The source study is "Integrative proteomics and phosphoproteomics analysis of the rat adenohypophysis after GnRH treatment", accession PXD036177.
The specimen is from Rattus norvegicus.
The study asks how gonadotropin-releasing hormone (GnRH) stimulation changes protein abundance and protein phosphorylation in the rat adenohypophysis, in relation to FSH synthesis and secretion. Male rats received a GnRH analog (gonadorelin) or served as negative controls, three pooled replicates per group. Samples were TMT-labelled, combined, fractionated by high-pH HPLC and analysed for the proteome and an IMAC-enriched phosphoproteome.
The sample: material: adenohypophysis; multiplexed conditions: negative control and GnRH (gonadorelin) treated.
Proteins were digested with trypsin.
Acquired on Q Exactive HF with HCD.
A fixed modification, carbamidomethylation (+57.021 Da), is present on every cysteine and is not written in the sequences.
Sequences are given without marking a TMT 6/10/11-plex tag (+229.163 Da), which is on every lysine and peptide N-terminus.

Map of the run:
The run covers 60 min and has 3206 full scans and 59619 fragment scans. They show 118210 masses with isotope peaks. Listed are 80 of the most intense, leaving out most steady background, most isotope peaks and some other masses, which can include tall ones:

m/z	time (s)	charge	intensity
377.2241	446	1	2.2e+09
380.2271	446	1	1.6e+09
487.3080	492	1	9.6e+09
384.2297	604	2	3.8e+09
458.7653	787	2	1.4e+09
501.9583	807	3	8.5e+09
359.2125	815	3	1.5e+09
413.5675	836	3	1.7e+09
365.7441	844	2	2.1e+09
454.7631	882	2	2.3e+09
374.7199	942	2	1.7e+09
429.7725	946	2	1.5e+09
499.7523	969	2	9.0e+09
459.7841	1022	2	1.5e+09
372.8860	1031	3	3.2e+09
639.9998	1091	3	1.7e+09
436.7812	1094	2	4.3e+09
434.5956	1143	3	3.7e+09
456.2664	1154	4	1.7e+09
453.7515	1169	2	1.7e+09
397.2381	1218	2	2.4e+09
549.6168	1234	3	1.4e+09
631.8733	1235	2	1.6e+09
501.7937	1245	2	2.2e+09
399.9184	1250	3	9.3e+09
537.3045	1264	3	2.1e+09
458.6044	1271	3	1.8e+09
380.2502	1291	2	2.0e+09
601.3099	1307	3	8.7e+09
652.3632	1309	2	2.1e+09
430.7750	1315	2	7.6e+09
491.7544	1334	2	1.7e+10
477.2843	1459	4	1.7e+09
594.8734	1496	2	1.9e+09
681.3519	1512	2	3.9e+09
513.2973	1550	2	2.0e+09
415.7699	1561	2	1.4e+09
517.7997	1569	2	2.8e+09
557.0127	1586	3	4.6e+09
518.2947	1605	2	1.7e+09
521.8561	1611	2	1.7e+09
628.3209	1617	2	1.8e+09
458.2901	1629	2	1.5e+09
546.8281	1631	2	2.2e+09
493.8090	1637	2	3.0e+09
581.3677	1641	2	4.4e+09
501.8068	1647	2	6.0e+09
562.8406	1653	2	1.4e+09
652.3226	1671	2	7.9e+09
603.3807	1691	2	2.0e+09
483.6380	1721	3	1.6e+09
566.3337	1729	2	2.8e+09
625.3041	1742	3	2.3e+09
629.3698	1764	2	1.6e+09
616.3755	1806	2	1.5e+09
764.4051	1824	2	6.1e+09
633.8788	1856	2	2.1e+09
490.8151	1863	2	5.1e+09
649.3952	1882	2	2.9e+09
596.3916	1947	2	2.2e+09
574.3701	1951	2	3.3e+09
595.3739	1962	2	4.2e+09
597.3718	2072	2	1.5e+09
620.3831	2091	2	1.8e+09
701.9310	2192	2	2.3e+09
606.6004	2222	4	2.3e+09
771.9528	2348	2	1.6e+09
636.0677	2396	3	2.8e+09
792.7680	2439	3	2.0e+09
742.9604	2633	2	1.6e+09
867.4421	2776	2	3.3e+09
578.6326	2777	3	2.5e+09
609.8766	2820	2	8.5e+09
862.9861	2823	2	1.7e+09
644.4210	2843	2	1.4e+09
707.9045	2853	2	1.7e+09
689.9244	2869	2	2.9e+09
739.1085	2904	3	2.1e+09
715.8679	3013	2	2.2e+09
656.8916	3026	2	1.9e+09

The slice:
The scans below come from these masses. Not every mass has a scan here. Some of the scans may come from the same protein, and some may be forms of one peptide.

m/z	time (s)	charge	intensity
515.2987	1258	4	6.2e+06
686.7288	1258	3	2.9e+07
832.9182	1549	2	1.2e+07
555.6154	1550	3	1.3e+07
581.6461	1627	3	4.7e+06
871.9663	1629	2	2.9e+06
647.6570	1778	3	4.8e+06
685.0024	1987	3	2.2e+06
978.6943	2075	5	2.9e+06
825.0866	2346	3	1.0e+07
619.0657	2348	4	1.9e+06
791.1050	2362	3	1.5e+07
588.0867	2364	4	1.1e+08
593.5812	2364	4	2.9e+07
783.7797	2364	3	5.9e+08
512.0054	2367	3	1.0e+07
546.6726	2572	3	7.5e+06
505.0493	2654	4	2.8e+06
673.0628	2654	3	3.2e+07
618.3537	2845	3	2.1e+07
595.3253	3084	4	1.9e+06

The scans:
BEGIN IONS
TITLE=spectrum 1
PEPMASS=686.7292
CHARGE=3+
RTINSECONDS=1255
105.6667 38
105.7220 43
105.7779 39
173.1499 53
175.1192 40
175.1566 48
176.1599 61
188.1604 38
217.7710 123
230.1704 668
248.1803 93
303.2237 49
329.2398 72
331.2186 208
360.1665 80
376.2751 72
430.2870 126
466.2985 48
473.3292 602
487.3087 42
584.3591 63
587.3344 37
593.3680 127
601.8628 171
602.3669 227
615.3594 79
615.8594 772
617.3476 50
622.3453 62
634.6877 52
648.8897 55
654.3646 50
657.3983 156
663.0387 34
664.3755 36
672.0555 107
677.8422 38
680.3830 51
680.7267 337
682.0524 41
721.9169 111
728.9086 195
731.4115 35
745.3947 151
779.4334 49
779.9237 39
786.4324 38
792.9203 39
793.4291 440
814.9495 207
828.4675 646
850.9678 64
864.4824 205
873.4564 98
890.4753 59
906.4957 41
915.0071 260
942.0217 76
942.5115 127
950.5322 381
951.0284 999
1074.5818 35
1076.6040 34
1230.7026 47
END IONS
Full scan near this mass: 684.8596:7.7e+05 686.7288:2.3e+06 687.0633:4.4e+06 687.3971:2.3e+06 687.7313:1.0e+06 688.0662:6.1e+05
Peptide: TVGEEQKPEEPK (99%)
From: A-kinase anchor protein 12 (Akap12, Q5QD51)
Interpreted peaks: 376.2751 [y1], 473.3292 [y2], 602.3669 [y3], 731.4115 [y4], 828.4675 [y5], 593.3680 [y6++], 657.3983 [y7++], 721.9169 [y8++], 786.4324 [y9++], 814.9495 [y10++], 864.4824 [y11++], 331.2186 [b1], 430.2870 [b2], 487.3087 [b3], 745.3947 [b5], 873.4564 [b6], 1230.7026 [b7], 615.8594 [b7++], 728.9086 [b9++], 793.4291 [b10++], 584.3591 [y3-H2O], 648.8897 [y7-NH3++], 303.2237 [a1], 680.7267 [p-H2O+++], 230.1704 [cleaved tag]

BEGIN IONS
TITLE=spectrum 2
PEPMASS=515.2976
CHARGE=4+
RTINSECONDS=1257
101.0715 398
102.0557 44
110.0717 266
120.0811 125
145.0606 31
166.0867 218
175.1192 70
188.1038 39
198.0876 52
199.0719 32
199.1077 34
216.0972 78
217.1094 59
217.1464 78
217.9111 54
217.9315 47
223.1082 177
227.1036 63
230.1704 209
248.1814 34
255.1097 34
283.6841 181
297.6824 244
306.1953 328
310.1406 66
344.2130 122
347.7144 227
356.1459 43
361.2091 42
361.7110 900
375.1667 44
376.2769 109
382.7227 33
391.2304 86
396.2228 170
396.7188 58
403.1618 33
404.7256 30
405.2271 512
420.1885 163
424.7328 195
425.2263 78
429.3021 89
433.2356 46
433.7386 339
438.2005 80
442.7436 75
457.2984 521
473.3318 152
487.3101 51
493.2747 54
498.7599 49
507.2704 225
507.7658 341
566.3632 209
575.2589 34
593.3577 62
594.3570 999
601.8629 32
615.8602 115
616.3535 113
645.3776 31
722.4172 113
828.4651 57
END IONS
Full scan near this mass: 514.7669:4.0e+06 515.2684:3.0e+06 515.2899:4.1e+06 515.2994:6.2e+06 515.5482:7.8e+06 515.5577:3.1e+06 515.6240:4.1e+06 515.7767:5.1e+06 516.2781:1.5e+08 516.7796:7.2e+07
Same neutral mass as scan 1, at another charge and at about the same time. The peaks in common include scan 1's b3, b7++, y1, y2 and y5.
Peptide: TVGEEQKPEEPK (90%)
From: A-kinase anchor protein 12 (Akap12, Q5QD51)
Interpreted peaks: 376.2769 [y1], 473.3318 [y2], 828.4651 [y5], 487.3101 [b3], 616.3535 [b4], 615.8602 [b7++], 101.0715 [immonium Q], 102.0557 [immonium E], 230.1704 [cleaved tag]

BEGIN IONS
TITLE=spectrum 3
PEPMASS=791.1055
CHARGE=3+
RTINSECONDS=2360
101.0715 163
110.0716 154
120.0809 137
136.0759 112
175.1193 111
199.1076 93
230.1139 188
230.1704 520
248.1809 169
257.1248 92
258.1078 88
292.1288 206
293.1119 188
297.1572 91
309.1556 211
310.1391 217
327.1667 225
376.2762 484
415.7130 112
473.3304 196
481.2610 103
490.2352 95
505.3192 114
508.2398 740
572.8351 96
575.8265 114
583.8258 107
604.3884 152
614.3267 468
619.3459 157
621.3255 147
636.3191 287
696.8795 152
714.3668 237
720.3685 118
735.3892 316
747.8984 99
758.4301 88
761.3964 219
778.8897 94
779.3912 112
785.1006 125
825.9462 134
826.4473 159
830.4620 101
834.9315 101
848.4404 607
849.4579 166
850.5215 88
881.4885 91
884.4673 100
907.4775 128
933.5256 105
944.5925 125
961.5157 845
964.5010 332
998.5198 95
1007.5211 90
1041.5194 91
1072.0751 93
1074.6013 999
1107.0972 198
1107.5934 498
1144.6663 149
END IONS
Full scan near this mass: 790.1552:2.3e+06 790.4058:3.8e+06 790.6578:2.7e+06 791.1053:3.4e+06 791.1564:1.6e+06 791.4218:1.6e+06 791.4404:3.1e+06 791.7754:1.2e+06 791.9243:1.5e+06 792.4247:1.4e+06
Peptide: KVEEAEPEEFVVEK plus a sodium ion in place of a proton (+21.982 Da), site not determined (90%)
From: Chromobox 3 (Cbx3, Q5RJK5)
Interpreted peaks: 376.2762 [y1], 505.3192 [y2], 604.3884 [y3], 850.5215 [y5], 614.3267 [y8++], 714.3668 [y10++], 778.8897 [y11++], 944.5925 [b4], 1144.6663 [b6], 572.8351 [b6++], 696.8795 [b8++], 761.3964 [b9++], 834.9315 [b10++], 884.4673 [b11++], 998.5198 [b13++], 785.1006 [p-H2O+++], 120.0809 [immonium F], 230.1704 [cleaved tag], 779.3912 [y11++ isotope]

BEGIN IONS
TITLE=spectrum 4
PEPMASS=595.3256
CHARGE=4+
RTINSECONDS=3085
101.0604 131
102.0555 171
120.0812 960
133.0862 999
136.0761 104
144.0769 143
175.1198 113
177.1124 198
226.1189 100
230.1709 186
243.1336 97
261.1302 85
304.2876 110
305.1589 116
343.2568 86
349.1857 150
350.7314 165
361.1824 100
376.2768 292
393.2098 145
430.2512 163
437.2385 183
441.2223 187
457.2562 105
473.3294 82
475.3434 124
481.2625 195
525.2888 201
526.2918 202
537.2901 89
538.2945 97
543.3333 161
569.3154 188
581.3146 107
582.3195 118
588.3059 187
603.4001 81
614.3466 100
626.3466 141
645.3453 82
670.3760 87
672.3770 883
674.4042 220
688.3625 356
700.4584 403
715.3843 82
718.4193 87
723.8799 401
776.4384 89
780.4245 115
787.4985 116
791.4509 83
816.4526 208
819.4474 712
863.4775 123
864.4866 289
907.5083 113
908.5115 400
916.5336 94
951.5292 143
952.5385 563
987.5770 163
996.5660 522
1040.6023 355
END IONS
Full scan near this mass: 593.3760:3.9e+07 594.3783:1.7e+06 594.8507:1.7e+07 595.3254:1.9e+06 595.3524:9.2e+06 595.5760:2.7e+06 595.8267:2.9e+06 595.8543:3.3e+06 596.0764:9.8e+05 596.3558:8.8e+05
Peptide: AELEFLASIFDKDHER (99%)
From: Ubiquitin-conjugating enzyme E2 Q2 (Ube2q2l, A6JZZ5)
Interpreted peaks: 175.1198 [y1], 441.2223 [y3], 457.2562 [y5++], 588.3059 [y7++], 688.3625 [y9++], 723.8799 [y10++], 780.4245 [y11++], 430.2512 [b2], 543.3333 [b3], 672.3770 [b4], 819.4474 [b5], 791.4509 [a5], 102.0555 [immonium E], 120.0812 [immonium F], 230.1709 [cleaved tag]

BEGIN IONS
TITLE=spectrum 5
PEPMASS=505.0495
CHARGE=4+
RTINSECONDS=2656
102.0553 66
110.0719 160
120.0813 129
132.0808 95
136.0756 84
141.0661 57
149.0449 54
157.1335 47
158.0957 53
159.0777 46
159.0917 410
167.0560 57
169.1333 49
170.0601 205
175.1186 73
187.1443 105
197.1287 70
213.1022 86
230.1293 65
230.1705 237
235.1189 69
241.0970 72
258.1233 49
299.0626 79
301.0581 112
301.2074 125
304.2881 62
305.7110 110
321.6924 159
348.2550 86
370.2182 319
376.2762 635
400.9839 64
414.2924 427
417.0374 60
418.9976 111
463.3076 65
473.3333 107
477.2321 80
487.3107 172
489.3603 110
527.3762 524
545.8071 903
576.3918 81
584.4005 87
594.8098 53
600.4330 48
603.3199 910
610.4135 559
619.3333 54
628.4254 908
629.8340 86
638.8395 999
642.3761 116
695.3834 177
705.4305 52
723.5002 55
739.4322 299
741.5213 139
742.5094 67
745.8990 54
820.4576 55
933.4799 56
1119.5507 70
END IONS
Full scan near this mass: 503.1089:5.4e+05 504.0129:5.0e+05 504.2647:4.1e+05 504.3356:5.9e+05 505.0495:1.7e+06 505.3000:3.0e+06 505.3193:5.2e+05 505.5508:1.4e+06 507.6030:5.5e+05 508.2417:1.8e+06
Peptide: ALLTLADGGRDESLK (99%)
From: Annexin A3 (Anxa3, P14669)
Interpreted peaks: 376.2762 [y1], 489.3603 [y2], 576.3918 [y3], 705.4305 [y4], 820.4576 [y5], 545.8071 [y8++], 603.3199 [y9++], 638.8395 [y10++], 695.3834 [y11++], 745.8990 [y12++], 301.2074 [b1], 414.2924 [b2], 527.3762 [b3], 628.4254 [b4], 594.8098 [y9-NH3++], 629.8340 [y10-H2O++], 610.4135 [b4-H2O], 723.5002 [b5-H2O], 600.4330 [a4], 102.0553 [immonium E], 230.1705 [cleaved tag]

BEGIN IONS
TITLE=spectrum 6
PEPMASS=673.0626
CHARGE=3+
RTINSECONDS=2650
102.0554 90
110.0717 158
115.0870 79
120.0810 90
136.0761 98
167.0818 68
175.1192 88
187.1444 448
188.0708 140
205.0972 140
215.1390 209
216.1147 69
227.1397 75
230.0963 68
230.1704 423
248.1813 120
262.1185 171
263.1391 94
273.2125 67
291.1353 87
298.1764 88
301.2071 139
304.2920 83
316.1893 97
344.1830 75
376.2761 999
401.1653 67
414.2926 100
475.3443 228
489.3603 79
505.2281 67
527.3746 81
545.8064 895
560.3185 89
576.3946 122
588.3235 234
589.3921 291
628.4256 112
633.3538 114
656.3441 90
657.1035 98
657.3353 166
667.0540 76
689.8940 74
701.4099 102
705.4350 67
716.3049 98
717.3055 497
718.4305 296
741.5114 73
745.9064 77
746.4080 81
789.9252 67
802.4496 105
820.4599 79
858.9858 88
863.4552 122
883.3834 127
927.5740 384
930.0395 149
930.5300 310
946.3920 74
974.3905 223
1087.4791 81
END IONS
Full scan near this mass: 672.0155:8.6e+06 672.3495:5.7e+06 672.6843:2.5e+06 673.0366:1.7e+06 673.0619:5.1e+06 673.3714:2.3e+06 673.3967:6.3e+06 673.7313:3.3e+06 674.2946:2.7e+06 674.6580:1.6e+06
The same neutral mass as scan 5, at another charge and at about the same time. Recurring here: that scan's b4, y1, y2, y3, y4, y5, y8++ and y12++.
Peptide: ALLTLADGGRDESLK (99%)
From: Annexin A3 (Anxa3, P14669)
Interpreted peaks: 376.2761 [y1], 489.3603 [y2], 576.3946 [y3], 705.4350 [y4], 820.4599 [y5], 545.8064 [y8++], 745.9064 [y12++], 802.4496 [y13++], 858.9858 [y14++], 301.2071 [b1], 414.2926 [b2], 527.3746 [b3], 628.4256 [b4], 741.5114 [b5], 927.5740 [b7], 273.2125 [a1], 667.0540 [p-H2O+++], 102.0554 [immonium E], 230.1704 [cleaved tag], 746.4080 [y12++ isotope]

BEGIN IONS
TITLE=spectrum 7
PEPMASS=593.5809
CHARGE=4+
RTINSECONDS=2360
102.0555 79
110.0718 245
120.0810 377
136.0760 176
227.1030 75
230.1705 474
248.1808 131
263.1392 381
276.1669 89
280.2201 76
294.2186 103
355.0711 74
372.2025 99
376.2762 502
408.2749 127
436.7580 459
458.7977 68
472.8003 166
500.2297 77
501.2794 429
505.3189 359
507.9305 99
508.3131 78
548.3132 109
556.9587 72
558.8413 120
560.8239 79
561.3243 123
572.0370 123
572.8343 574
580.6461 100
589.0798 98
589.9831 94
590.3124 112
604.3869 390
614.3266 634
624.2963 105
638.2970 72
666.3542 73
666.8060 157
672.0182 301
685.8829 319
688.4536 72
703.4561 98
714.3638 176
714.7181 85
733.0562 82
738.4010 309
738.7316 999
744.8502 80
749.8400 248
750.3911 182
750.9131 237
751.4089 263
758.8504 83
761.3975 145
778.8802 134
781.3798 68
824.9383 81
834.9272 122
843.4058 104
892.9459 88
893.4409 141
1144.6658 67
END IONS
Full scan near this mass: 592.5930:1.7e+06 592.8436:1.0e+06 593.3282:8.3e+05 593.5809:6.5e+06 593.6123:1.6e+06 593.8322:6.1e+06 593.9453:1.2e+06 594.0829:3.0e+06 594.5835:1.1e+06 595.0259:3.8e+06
The same neutral mass as scan 3, at another charge and at about the same time. A modification may sit on another residue here, which would move the fragments between the two sites. Recurring here: that scan's b9++, b10++, y1, y2, y3, y8++, y10++ and y11++.
Peptide: KVEEAEPEEFVVEK + a sodium ion in place of a proton (+21.982 Da) (site open) (90%)
From: Chromobox 3 (Cbx3, Q5RJK5)
Interpreted peaks: 376.2762 [y1], 505.3189 [y2], 604.3869 [y3], 703.4561 [y4], 501.2794 [y6++], 614.3266 [y8++], 714.3638 [y10++], 778.8802 [y11++], 843.4058 [y12++], 892.9459 [y13++], 294.2186 [b1++], 408.2749 [b3++], 472.8003 [b4++], 508.3131 [b5++], 1144.6658 [b6], 572.8343 [b6++], 685.8829 [b8++], 761.3975 [b9++], 834.9272 [b10++], 589.0798 [p-H2O++++], 227.1030 [internal EP], 102.0555 [immonium E], 120.0810 [immonium F], 230.1705 [cleaved tag], 893.4409 [y13++ isotope]

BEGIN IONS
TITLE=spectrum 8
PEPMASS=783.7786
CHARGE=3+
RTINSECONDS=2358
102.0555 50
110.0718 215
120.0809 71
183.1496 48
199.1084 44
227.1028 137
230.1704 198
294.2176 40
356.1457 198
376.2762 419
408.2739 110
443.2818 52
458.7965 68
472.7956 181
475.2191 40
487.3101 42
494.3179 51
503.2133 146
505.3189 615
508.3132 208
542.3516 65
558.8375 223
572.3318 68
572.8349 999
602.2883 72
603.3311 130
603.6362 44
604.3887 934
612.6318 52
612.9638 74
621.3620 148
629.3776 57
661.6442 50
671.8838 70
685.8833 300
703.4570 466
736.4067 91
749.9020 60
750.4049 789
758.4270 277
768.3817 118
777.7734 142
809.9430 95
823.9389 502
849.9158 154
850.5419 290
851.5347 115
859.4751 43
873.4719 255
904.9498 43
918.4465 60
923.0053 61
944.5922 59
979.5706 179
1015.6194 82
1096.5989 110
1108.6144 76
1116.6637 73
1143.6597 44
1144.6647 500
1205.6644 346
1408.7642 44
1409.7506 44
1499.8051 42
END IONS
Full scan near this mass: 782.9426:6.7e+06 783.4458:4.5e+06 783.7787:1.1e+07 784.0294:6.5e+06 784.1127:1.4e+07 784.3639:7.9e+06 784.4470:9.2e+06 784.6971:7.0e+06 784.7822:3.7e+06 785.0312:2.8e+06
Against scan 7, the neutral mass is about 21.98 Da lighter. Recurring here: that scan's b5++, b6, b6++, b8++, y1, y2, y3 and y4. Shifted by that mass, divided by the ion's charge: that scan's b9++ to 750.4049, b10++ to 823.9389, y8++ to 603.3311.
Peptide: KVEEAEPEEFVVEK (99%)
From: Chromobox 3 (Cbx3, Q5RJK5)
Interpreted peaks: 376.2762 [y1], 505.3189 [y2], 604.3887 [y3], 703.4570 [y4], 979.5706 [y6], 1108.6144 [y7], 1205.6644 [y8], 603.3311 [y8++], 294.2176 [b1++], 408.2739 [b3++], 944.5922 [b4], 472.7956 [b4++], 1015.6194 [b5], 508.3132 [b5++], 1144.6647 [b6], 572.8349 [b6++], 621.3620 [b7++], 685.8833 [b8++], 1499.8051 [b9], 750.4049 [b9++], 823.9389 [b10++], 873.4719 [b11++], 923.0053 [b12++], 487.3101 [y2-H2O], 1116.6637 [a6], 777.7734 [p-H2O+++], 199.1084 [internal EP-CO], 227.1028 [internal EP], 356.1457 [internal EPE], 503.2133 [internal PEEF], 102.0555 [immonium E], 120.0809 [immonium F], 230.1704 [cleaved tag]

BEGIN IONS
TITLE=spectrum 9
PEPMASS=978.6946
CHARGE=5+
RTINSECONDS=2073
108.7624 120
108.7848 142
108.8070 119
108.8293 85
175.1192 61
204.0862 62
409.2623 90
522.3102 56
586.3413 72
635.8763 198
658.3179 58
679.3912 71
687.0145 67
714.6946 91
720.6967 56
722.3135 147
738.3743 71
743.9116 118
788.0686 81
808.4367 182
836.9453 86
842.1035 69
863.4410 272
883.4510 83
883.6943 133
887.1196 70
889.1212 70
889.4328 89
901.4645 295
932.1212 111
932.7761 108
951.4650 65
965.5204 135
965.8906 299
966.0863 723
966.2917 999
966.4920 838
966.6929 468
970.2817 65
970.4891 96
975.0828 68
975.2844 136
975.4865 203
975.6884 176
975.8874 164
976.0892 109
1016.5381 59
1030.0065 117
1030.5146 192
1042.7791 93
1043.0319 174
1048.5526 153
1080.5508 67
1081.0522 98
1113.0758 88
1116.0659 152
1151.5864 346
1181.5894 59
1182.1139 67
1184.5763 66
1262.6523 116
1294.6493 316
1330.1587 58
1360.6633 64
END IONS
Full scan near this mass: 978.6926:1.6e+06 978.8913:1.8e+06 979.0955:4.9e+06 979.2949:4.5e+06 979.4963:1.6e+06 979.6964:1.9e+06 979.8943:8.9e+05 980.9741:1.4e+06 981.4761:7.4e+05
Peptide: ETKPEQVSEEGEQETAAPEHEGTYGKPVLTLDM(+15.99)PSSER (99%)
From: A-kinase anchor protein 12 (Akap12, Q5QD51)
Interpreted peaks: 175.1192 [y1], 722.3135 [y6], 1360.6633 [y12], 1048.5526 [y17++], 1113.0758 [y18++], 1181.5894 [y19++], 788.0686 [y19+++], 1294.6493 [y21++], 863.4410 [y21+++], 1330.1587 [y22++], 887.1196 [y22+++], 409.2623 [b3++], 522.3102 [b5++], 586.3413 [b6++], 635.8763 [b7++], 679.3912 [b8++], 743.9116 [b9++], 808.4367 [b10++], 836.9453 [b11++], 901.4645 [b12++], 1030.0065 [b14++], 1080.5508 [b15++], 1116.0659 [b16++], 1151.5864 [b17++], 889.1212 [b20+++], 932.1212 [b21+++], 658.3179 [y6-CH4SO], 1262.6523 [y21-CH4SO++], 965.8906 [p-CH4SO^5], 975.0828 [p-H2O^5], 975.2844 [p-NH3^5], 966.0863 [p-CH4SO^5 isotope], 966.2917 [p-CH4SO^5 2nd isotope], 966.4920 [p-CH4SO^5 3rd isotope], 975.4865 [p-NH3^5 isotope], 975.6884 [p-NH3^5 2nd isotope], 975.8874 [p-NH3^5 3rd isotope], 1030.5146 [b14++ isotope], 1081.0522 [b15++ isotope]

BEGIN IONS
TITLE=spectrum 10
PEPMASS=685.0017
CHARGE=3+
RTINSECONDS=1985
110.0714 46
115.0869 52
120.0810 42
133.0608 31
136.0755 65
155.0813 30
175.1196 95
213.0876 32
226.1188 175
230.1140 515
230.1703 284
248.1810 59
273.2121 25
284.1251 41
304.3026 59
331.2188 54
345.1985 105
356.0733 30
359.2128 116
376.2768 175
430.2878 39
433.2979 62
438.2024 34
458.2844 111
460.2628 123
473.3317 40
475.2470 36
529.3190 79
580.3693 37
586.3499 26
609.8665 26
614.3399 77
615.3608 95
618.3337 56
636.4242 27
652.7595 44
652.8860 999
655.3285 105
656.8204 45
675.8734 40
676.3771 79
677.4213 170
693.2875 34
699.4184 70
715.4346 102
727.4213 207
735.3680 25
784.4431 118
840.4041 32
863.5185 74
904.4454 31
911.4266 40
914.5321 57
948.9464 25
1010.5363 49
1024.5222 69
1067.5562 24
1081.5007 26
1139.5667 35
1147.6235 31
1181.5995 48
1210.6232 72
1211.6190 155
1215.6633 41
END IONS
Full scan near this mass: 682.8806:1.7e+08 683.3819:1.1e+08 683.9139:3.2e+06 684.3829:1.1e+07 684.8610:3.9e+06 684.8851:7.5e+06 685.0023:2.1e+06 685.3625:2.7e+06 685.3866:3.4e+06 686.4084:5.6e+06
Peptide: TEPGIGPEGNMGTGAPQPN (99%)
From: AT-rich interaction domain 1A (Arid1a, D4A3E3)
Interpreted peaks: 133.0608 [y1], 230.1140 [y2], 331.2188 [b1], 460.2628 [b2], 614.3399 [b4], 727.4213 [b5], 784.4431 [b6], 1010.5363 [b8], 1067.5562 [b9], 1181.5995 [b10], 213.0876 [y2-NH3], 438.2024 [y4-NH3], 529.3190 [a3], 226.1188 [internal GAP], 284.1251 [internal EPG], 230.1703 [cleaved tag]

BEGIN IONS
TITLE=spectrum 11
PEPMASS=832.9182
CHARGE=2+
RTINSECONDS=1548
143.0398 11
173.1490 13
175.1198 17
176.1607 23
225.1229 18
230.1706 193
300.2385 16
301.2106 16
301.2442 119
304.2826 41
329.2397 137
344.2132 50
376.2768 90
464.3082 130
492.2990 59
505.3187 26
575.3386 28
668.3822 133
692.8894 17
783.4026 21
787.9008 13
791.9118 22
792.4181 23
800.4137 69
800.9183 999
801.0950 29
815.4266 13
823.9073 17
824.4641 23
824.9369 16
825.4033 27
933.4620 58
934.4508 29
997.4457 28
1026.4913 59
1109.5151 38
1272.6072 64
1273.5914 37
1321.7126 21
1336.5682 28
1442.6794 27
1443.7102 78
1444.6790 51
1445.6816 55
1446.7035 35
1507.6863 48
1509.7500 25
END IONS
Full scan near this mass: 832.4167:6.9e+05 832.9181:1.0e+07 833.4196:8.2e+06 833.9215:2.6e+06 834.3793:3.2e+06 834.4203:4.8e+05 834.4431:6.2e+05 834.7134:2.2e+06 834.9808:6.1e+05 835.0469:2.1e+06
Peptide: VYM(+15.99)GGEDYEK (99%)
From: Similar to indolethylamine N-methyltransferase, isoform CRA_a (Inmt, A6K0X3)
Interpreted peaks: 376.2768 [y1], 505.3187 [y2], 668.3822 [y3], 783.4026 [y4], 1026.4913 [y7], 1336.5682 [y9], 329.2397 [b1], 492.2990 [b2], 997.4457 [b7], 575.3386 [b3-CH4SO], 301.2442 [a1], 464.3082 [a2], 800.9183 [p-CH4SO++], 823.9073 [p-H2O++], 230.1706 [cleaved tag]

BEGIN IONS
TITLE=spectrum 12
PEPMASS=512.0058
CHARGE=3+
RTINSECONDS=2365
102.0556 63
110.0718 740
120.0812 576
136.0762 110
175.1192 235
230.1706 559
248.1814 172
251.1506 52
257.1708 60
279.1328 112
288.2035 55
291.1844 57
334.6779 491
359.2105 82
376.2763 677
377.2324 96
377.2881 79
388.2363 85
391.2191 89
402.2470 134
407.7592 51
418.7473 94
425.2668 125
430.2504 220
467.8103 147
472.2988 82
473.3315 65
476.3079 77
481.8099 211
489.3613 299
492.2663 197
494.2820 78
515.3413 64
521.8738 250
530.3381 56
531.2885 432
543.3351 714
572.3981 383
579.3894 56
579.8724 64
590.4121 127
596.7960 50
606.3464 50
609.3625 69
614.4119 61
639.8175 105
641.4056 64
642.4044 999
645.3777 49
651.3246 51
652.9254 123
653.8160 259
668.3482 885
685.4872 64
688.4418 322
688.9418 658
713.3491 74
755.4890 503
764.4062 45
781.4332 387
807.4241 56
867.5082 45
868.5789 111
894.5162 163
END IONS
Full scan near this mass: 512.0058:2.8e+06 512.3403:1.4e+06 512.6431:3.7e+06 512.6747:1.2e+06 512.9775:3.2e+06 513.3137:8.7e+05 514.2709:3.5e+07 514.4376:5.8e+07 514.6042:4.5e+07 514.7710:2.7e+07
Peptide: FDKLPVK (99%)
From: AT-rich interaction domain 1A (Arid1a, D4A3E3)
Interpreted peaks: 376.2763 [y1], 572.3981 [y3], 685.4872 [y4], 521.8738 [y5++], 579.3894 [y6++], 492.2663 [b2], 425.2668 [b3++], 481.8099 [b4++], 530.3381 [b5++], 579.8724 [b6++], 120.0812 [immonium F], 230.1706 [cleaved tag]
Probably co-isolated: EALVIIHENIR [z=3] - 175.1192 [y1], 288.2035 [y2], 402.2470 [y3], 430.2504 [b2], 531.2885 [y4], 543.3351 [b3], 642.4044 [b4], 668.3482 [y5], 755.4890 [b5], 781.4332 [y6], 868.5789 [b6], 894.5162 [y7]

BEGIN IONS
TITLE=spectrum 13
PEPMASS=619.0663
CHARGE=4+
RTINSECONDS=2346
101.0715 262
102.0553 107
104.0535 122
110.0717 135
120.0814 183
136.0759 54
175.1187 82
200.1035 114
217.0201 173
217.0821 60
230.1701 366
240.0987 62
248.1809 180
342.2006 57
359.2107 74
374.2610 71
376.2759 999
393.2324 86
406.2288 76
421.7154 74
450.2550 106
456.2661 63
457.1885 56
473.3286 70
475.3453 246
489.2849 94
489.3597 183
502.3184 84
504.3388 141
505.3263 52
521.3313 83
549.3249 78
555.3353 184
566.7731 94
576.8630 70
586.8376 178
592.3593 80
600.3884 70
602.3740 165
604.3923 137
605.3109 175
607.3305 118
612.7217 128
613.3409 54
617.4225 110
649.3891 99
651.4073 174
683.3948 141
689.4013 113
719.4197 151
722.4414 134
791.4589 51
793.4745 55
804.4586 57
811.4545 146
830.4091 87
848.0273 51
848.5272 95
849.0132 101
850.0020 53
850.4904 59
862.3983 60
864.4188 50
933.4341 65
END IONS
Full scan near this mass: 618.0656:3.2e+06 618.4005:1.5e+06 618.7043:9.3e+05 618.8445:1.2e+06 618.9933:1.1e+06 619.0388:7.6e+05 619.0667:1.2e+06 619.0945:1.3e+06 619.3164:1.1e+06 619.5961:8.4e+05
Peptide: SATLSSTDSTVSEMQDEVK (90%)
From: A-kinase anchor protein 12 (Akap12, Q5QD51)
Interpreted peaks: 376.2759 [y1], 475.3453 [y2], 604.3923 [y3], 719.4197 [y4], 489.2849 [b3], 602.3740 [b4], 689.4013 [b5], 101.0715 [immonium Q], 102.0553 [immonium E], 104.0535 [immonium M], 230.1701 [cleaved tag]
Probably co-isolated: EPVQQLTQAQVEQM(+15.99)QLK [z=4] - 456.2661 [b2], 489.3597 [y2], 555.3353 [b3], 617.4225 [y3], 683.3948 [b4], 811.4545 [b5]

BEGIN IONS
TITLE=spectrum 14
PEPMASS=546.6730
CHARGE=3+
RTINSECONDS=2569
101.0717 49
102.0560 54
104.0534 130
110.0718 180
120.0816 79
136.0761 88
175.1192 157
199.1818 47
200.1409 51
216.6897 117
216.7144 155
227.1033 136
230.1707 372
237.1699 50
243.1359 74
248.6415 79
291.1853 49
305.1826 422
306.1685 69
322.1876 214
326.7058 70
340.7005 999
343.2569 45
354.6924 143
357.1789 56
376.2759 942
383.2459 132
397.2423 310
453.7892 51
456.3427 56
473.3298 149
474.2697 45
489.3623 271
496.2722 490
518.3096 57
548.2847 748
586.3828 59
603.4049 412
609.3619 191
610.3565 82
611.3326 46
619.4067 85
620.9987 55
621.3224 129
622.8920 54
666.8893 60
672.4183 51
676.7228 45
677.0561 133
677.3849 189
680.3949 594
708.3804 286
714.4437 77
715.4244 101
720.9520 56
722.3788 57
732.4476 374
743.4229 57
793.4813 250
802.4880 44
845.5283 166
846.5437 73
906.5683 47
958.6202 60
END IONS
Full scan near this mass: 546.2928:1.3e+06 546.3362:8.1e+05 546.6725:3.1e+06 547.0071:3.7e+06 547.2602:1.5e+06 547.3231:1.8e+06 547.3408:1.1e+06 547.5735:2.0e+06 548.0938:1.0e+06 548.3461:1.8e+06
Peptide: EHLAILENIK (99%)
From: Ubiquitin-conjugating enzyme E2 Q2 (Ube2q2l, A6JZZ5)
Interpreted peaks: 376.2759 [y1], 489.3623 [y2], 603.4049 [y3], 732.4476 [y4], 845.5283 [y5], 958.6202 [y6], 496.2722 [b2], 248.6415 [b2++], 609.3619 [b3], 305.1826 [b3++], 680.3949 [b4], 340.7005 [b4++], 793.4813 [b5], 397.2423 [b5++], 906.5683 [b6], 453.7892 [b6++], 518.3096 [b7++], 586.3828 [y3-NH3], 714.4437 [y4-H2O], 715.4244 [y4-NH3], 243.1359 [internal LE], 322.1876 [internal HLA], 357.1789 [internal LEN], 102.0560 [immonium E], 110.0718 [immonium H], 230.1707 [cleaved tag]

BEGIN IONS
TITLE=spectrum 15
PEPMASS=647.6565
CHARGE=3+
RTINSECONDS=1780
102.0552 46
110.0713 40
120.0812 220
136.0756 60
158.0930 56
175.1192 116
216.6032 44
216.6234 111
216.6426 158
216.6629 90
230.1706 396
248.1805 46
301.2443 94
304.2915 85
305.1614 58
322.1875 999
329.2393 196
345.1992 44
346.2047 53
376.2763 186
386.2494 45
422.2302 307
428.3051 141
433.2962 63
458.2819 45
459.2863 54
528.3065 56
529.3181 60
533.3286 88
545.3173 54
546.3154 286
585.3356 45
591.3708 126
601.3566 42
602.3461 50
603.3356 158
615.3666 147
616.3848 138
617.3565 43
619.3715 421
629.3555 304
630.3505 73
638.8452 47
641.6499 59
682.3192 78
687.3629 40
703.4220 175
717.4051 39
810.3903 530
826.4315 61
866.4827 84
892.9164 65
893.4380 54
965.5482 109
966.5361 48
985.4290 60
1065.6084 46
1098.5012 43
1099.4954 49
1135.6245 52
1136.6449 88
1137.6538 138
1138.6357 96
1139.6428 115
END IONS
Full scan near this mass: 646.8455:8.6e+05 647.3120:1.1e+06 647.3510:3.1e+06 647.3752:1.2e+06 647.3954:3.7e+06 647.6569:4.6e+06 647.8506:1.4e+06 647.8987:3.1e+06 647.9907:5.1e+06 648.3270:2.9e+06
Peptide: NLRDDISSETSGDFR (75%)
From: Annexin A3 (Anxa3, P14669), if the peptide is right
Interpreted peaks: 175.1192 [y1], 322.1875 [y2], 682.3192 [y6], 985.4290 [y9], 1098.5012 [y10], 422.2302 [b5++], 810.3903 [b13++], 158.0930 [y1-NH3], 305.1614 [y2-NH3], 826.4315 [b5-NH3], 641.6499 [p-H2O+++], 102.0552 [immonium E], 120.0812 [immonium F], 230.1706 [cleaved tag], 1099.4954 [y10 isotope]

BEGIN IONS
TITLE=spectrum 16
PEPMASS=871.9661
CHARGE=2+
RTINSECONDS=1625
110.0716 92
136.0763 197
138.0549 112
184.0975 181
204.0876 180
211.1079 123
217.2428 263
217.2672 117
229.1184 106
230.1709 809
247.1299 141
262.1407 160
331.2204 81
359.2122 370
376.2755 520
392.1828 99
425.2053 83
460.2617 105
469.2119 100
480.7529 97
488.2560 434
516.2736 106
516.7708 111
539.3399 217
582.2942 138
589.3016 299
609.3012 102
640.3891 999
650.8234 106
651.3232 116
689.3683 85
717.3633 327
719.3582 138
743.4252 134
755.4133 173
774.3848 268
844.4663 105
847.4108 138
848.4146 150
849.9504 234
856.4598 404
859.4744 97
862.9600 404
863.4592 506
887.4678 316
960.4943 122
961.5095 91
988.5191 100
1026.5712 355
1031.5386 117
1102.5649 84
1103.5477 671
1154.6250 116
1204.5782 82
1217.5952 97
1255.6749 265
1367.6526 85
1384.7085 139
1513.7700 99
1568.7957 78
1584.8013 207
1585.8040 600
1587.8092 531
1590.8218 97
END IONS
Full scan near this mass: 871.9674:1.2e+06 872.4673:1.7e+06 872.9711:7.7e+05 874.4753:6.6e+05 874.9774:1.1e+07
Peptide: EETQGITDTYK (99%)
From: Acetyl-coenzyme A transporter 1 (Slc33a1, Q6AYY8)
Interpreted peaks: 376.2755 [y1], 539.3399 [y2], 640.3891 [y3], 755.4133 [y4], 856.4598 [y5], 1026.5712 [y7], 1154.6250 [y8], 1255.6749 [y9], 1384.7085 [y10], 359.2122 [b1], 488.2560 [b2], 589.3016 [b3], 717.3633 [b4], 774.3848 [b5], 887.4678 [b6], 988.5191 [b7], 1103.5477 [b8], 1204.5782 [b9], 1367.6526 [b10], 331.2204 [a1], 460.2617 [a2], 689.3683 [a4], 859.4744 [a6], 862.9600 [p-H2O++], 863.4592 [p-NH3++], 136.0763 [immonium Y], 230.1709 [cleaved tag]

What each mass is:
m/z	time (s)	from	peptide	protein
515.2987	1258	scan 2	TVGEEQKPEEPK	Akap12
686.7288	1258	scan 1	TVGEEQKPEEPK	Akap12
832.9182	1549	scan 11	VYM(+15.99)GGEDYEK	Inmt
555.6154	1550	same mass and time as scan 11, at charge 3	VYM(+15.99)GGEDYEK	Inmt
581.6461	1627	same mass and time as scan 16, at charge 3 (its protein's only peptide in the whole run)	EETQGITDTYK	Slc33a1 (rests on one peptide)
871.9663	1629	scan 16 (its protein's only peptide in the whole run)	EETQGITDTYK	Slc33a1 (rests on one peptide)
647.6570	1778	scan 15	NLRDDISSETSGDFR (uncertain)	Anxa3, if the peptide is right
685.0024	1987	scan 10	TEPGIGPEGNMGTGAPQPN	Arid1a
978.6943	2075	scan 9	ETKPEQVSEEGEQETAAPEHEGTYGKPVLTLDM(+15.99)PSSER	Akap12
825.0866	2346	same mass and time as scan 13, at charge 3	SATLSSTDSTVSEMQDEVK	Akap12
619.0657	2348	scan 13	SATLSSTDSTVSEMQDEVK	Akap12
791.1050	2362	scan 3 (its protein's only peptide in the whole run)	KVEEAEPEEFVVEK plus a sodium ion in place of a proton (+21.982 Da), site not determined	Cbx3 (rests on one peptide)
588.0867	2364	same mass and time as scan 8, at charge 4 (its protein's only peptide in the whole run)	KVEEAEPEEFVVEK	Cbx3 (rests on one peptide)
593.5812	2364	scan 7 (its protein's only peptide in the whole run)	KVEEAEPEEFVVEK, carrying a sodium ion in place of a proton (+21.982 Da) at an undetermined site	Cbx3 (rests on one peptide)
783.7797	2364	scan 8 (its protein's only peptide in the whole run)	KVEEAEPEEFVVEK	Cbx3 (rests on one peptide)
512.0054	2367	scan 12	FDKLPVK	Arid1a
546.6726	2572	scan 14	EHLAILENIK	Ube2q2l
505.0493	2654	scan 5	ALLTLADGGRDESLK	Anxa3
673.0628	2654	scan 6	ALLTLADGGRDESLK	Anxa3
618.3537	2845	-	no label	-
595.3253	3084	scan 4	AELEFLASIFDKDHER	Ube2q2l

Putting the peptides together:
- Scans 1, 2, 9 and 13: 3 peptides of A-kinase anchor protein 12 (Akap12, Q5QD51). These scans cover residues 627-657 and 1305-1342 of its 1687 residues.
- Scans 4 and 14: 2 peptides of Ubiquitin-conjugating enzyme E2 Q2 (Ube2q2l, A6JZZ5). These scans cover residues 7-22 and 175-184 of its 372 residues.
- Scans 10 and 12: 2 peptides of AT-rich interaction domain 1A (Arid1a, D4A3E3). These scans cover residues 1287-1305 and 1815-1821 of its 2291 residues.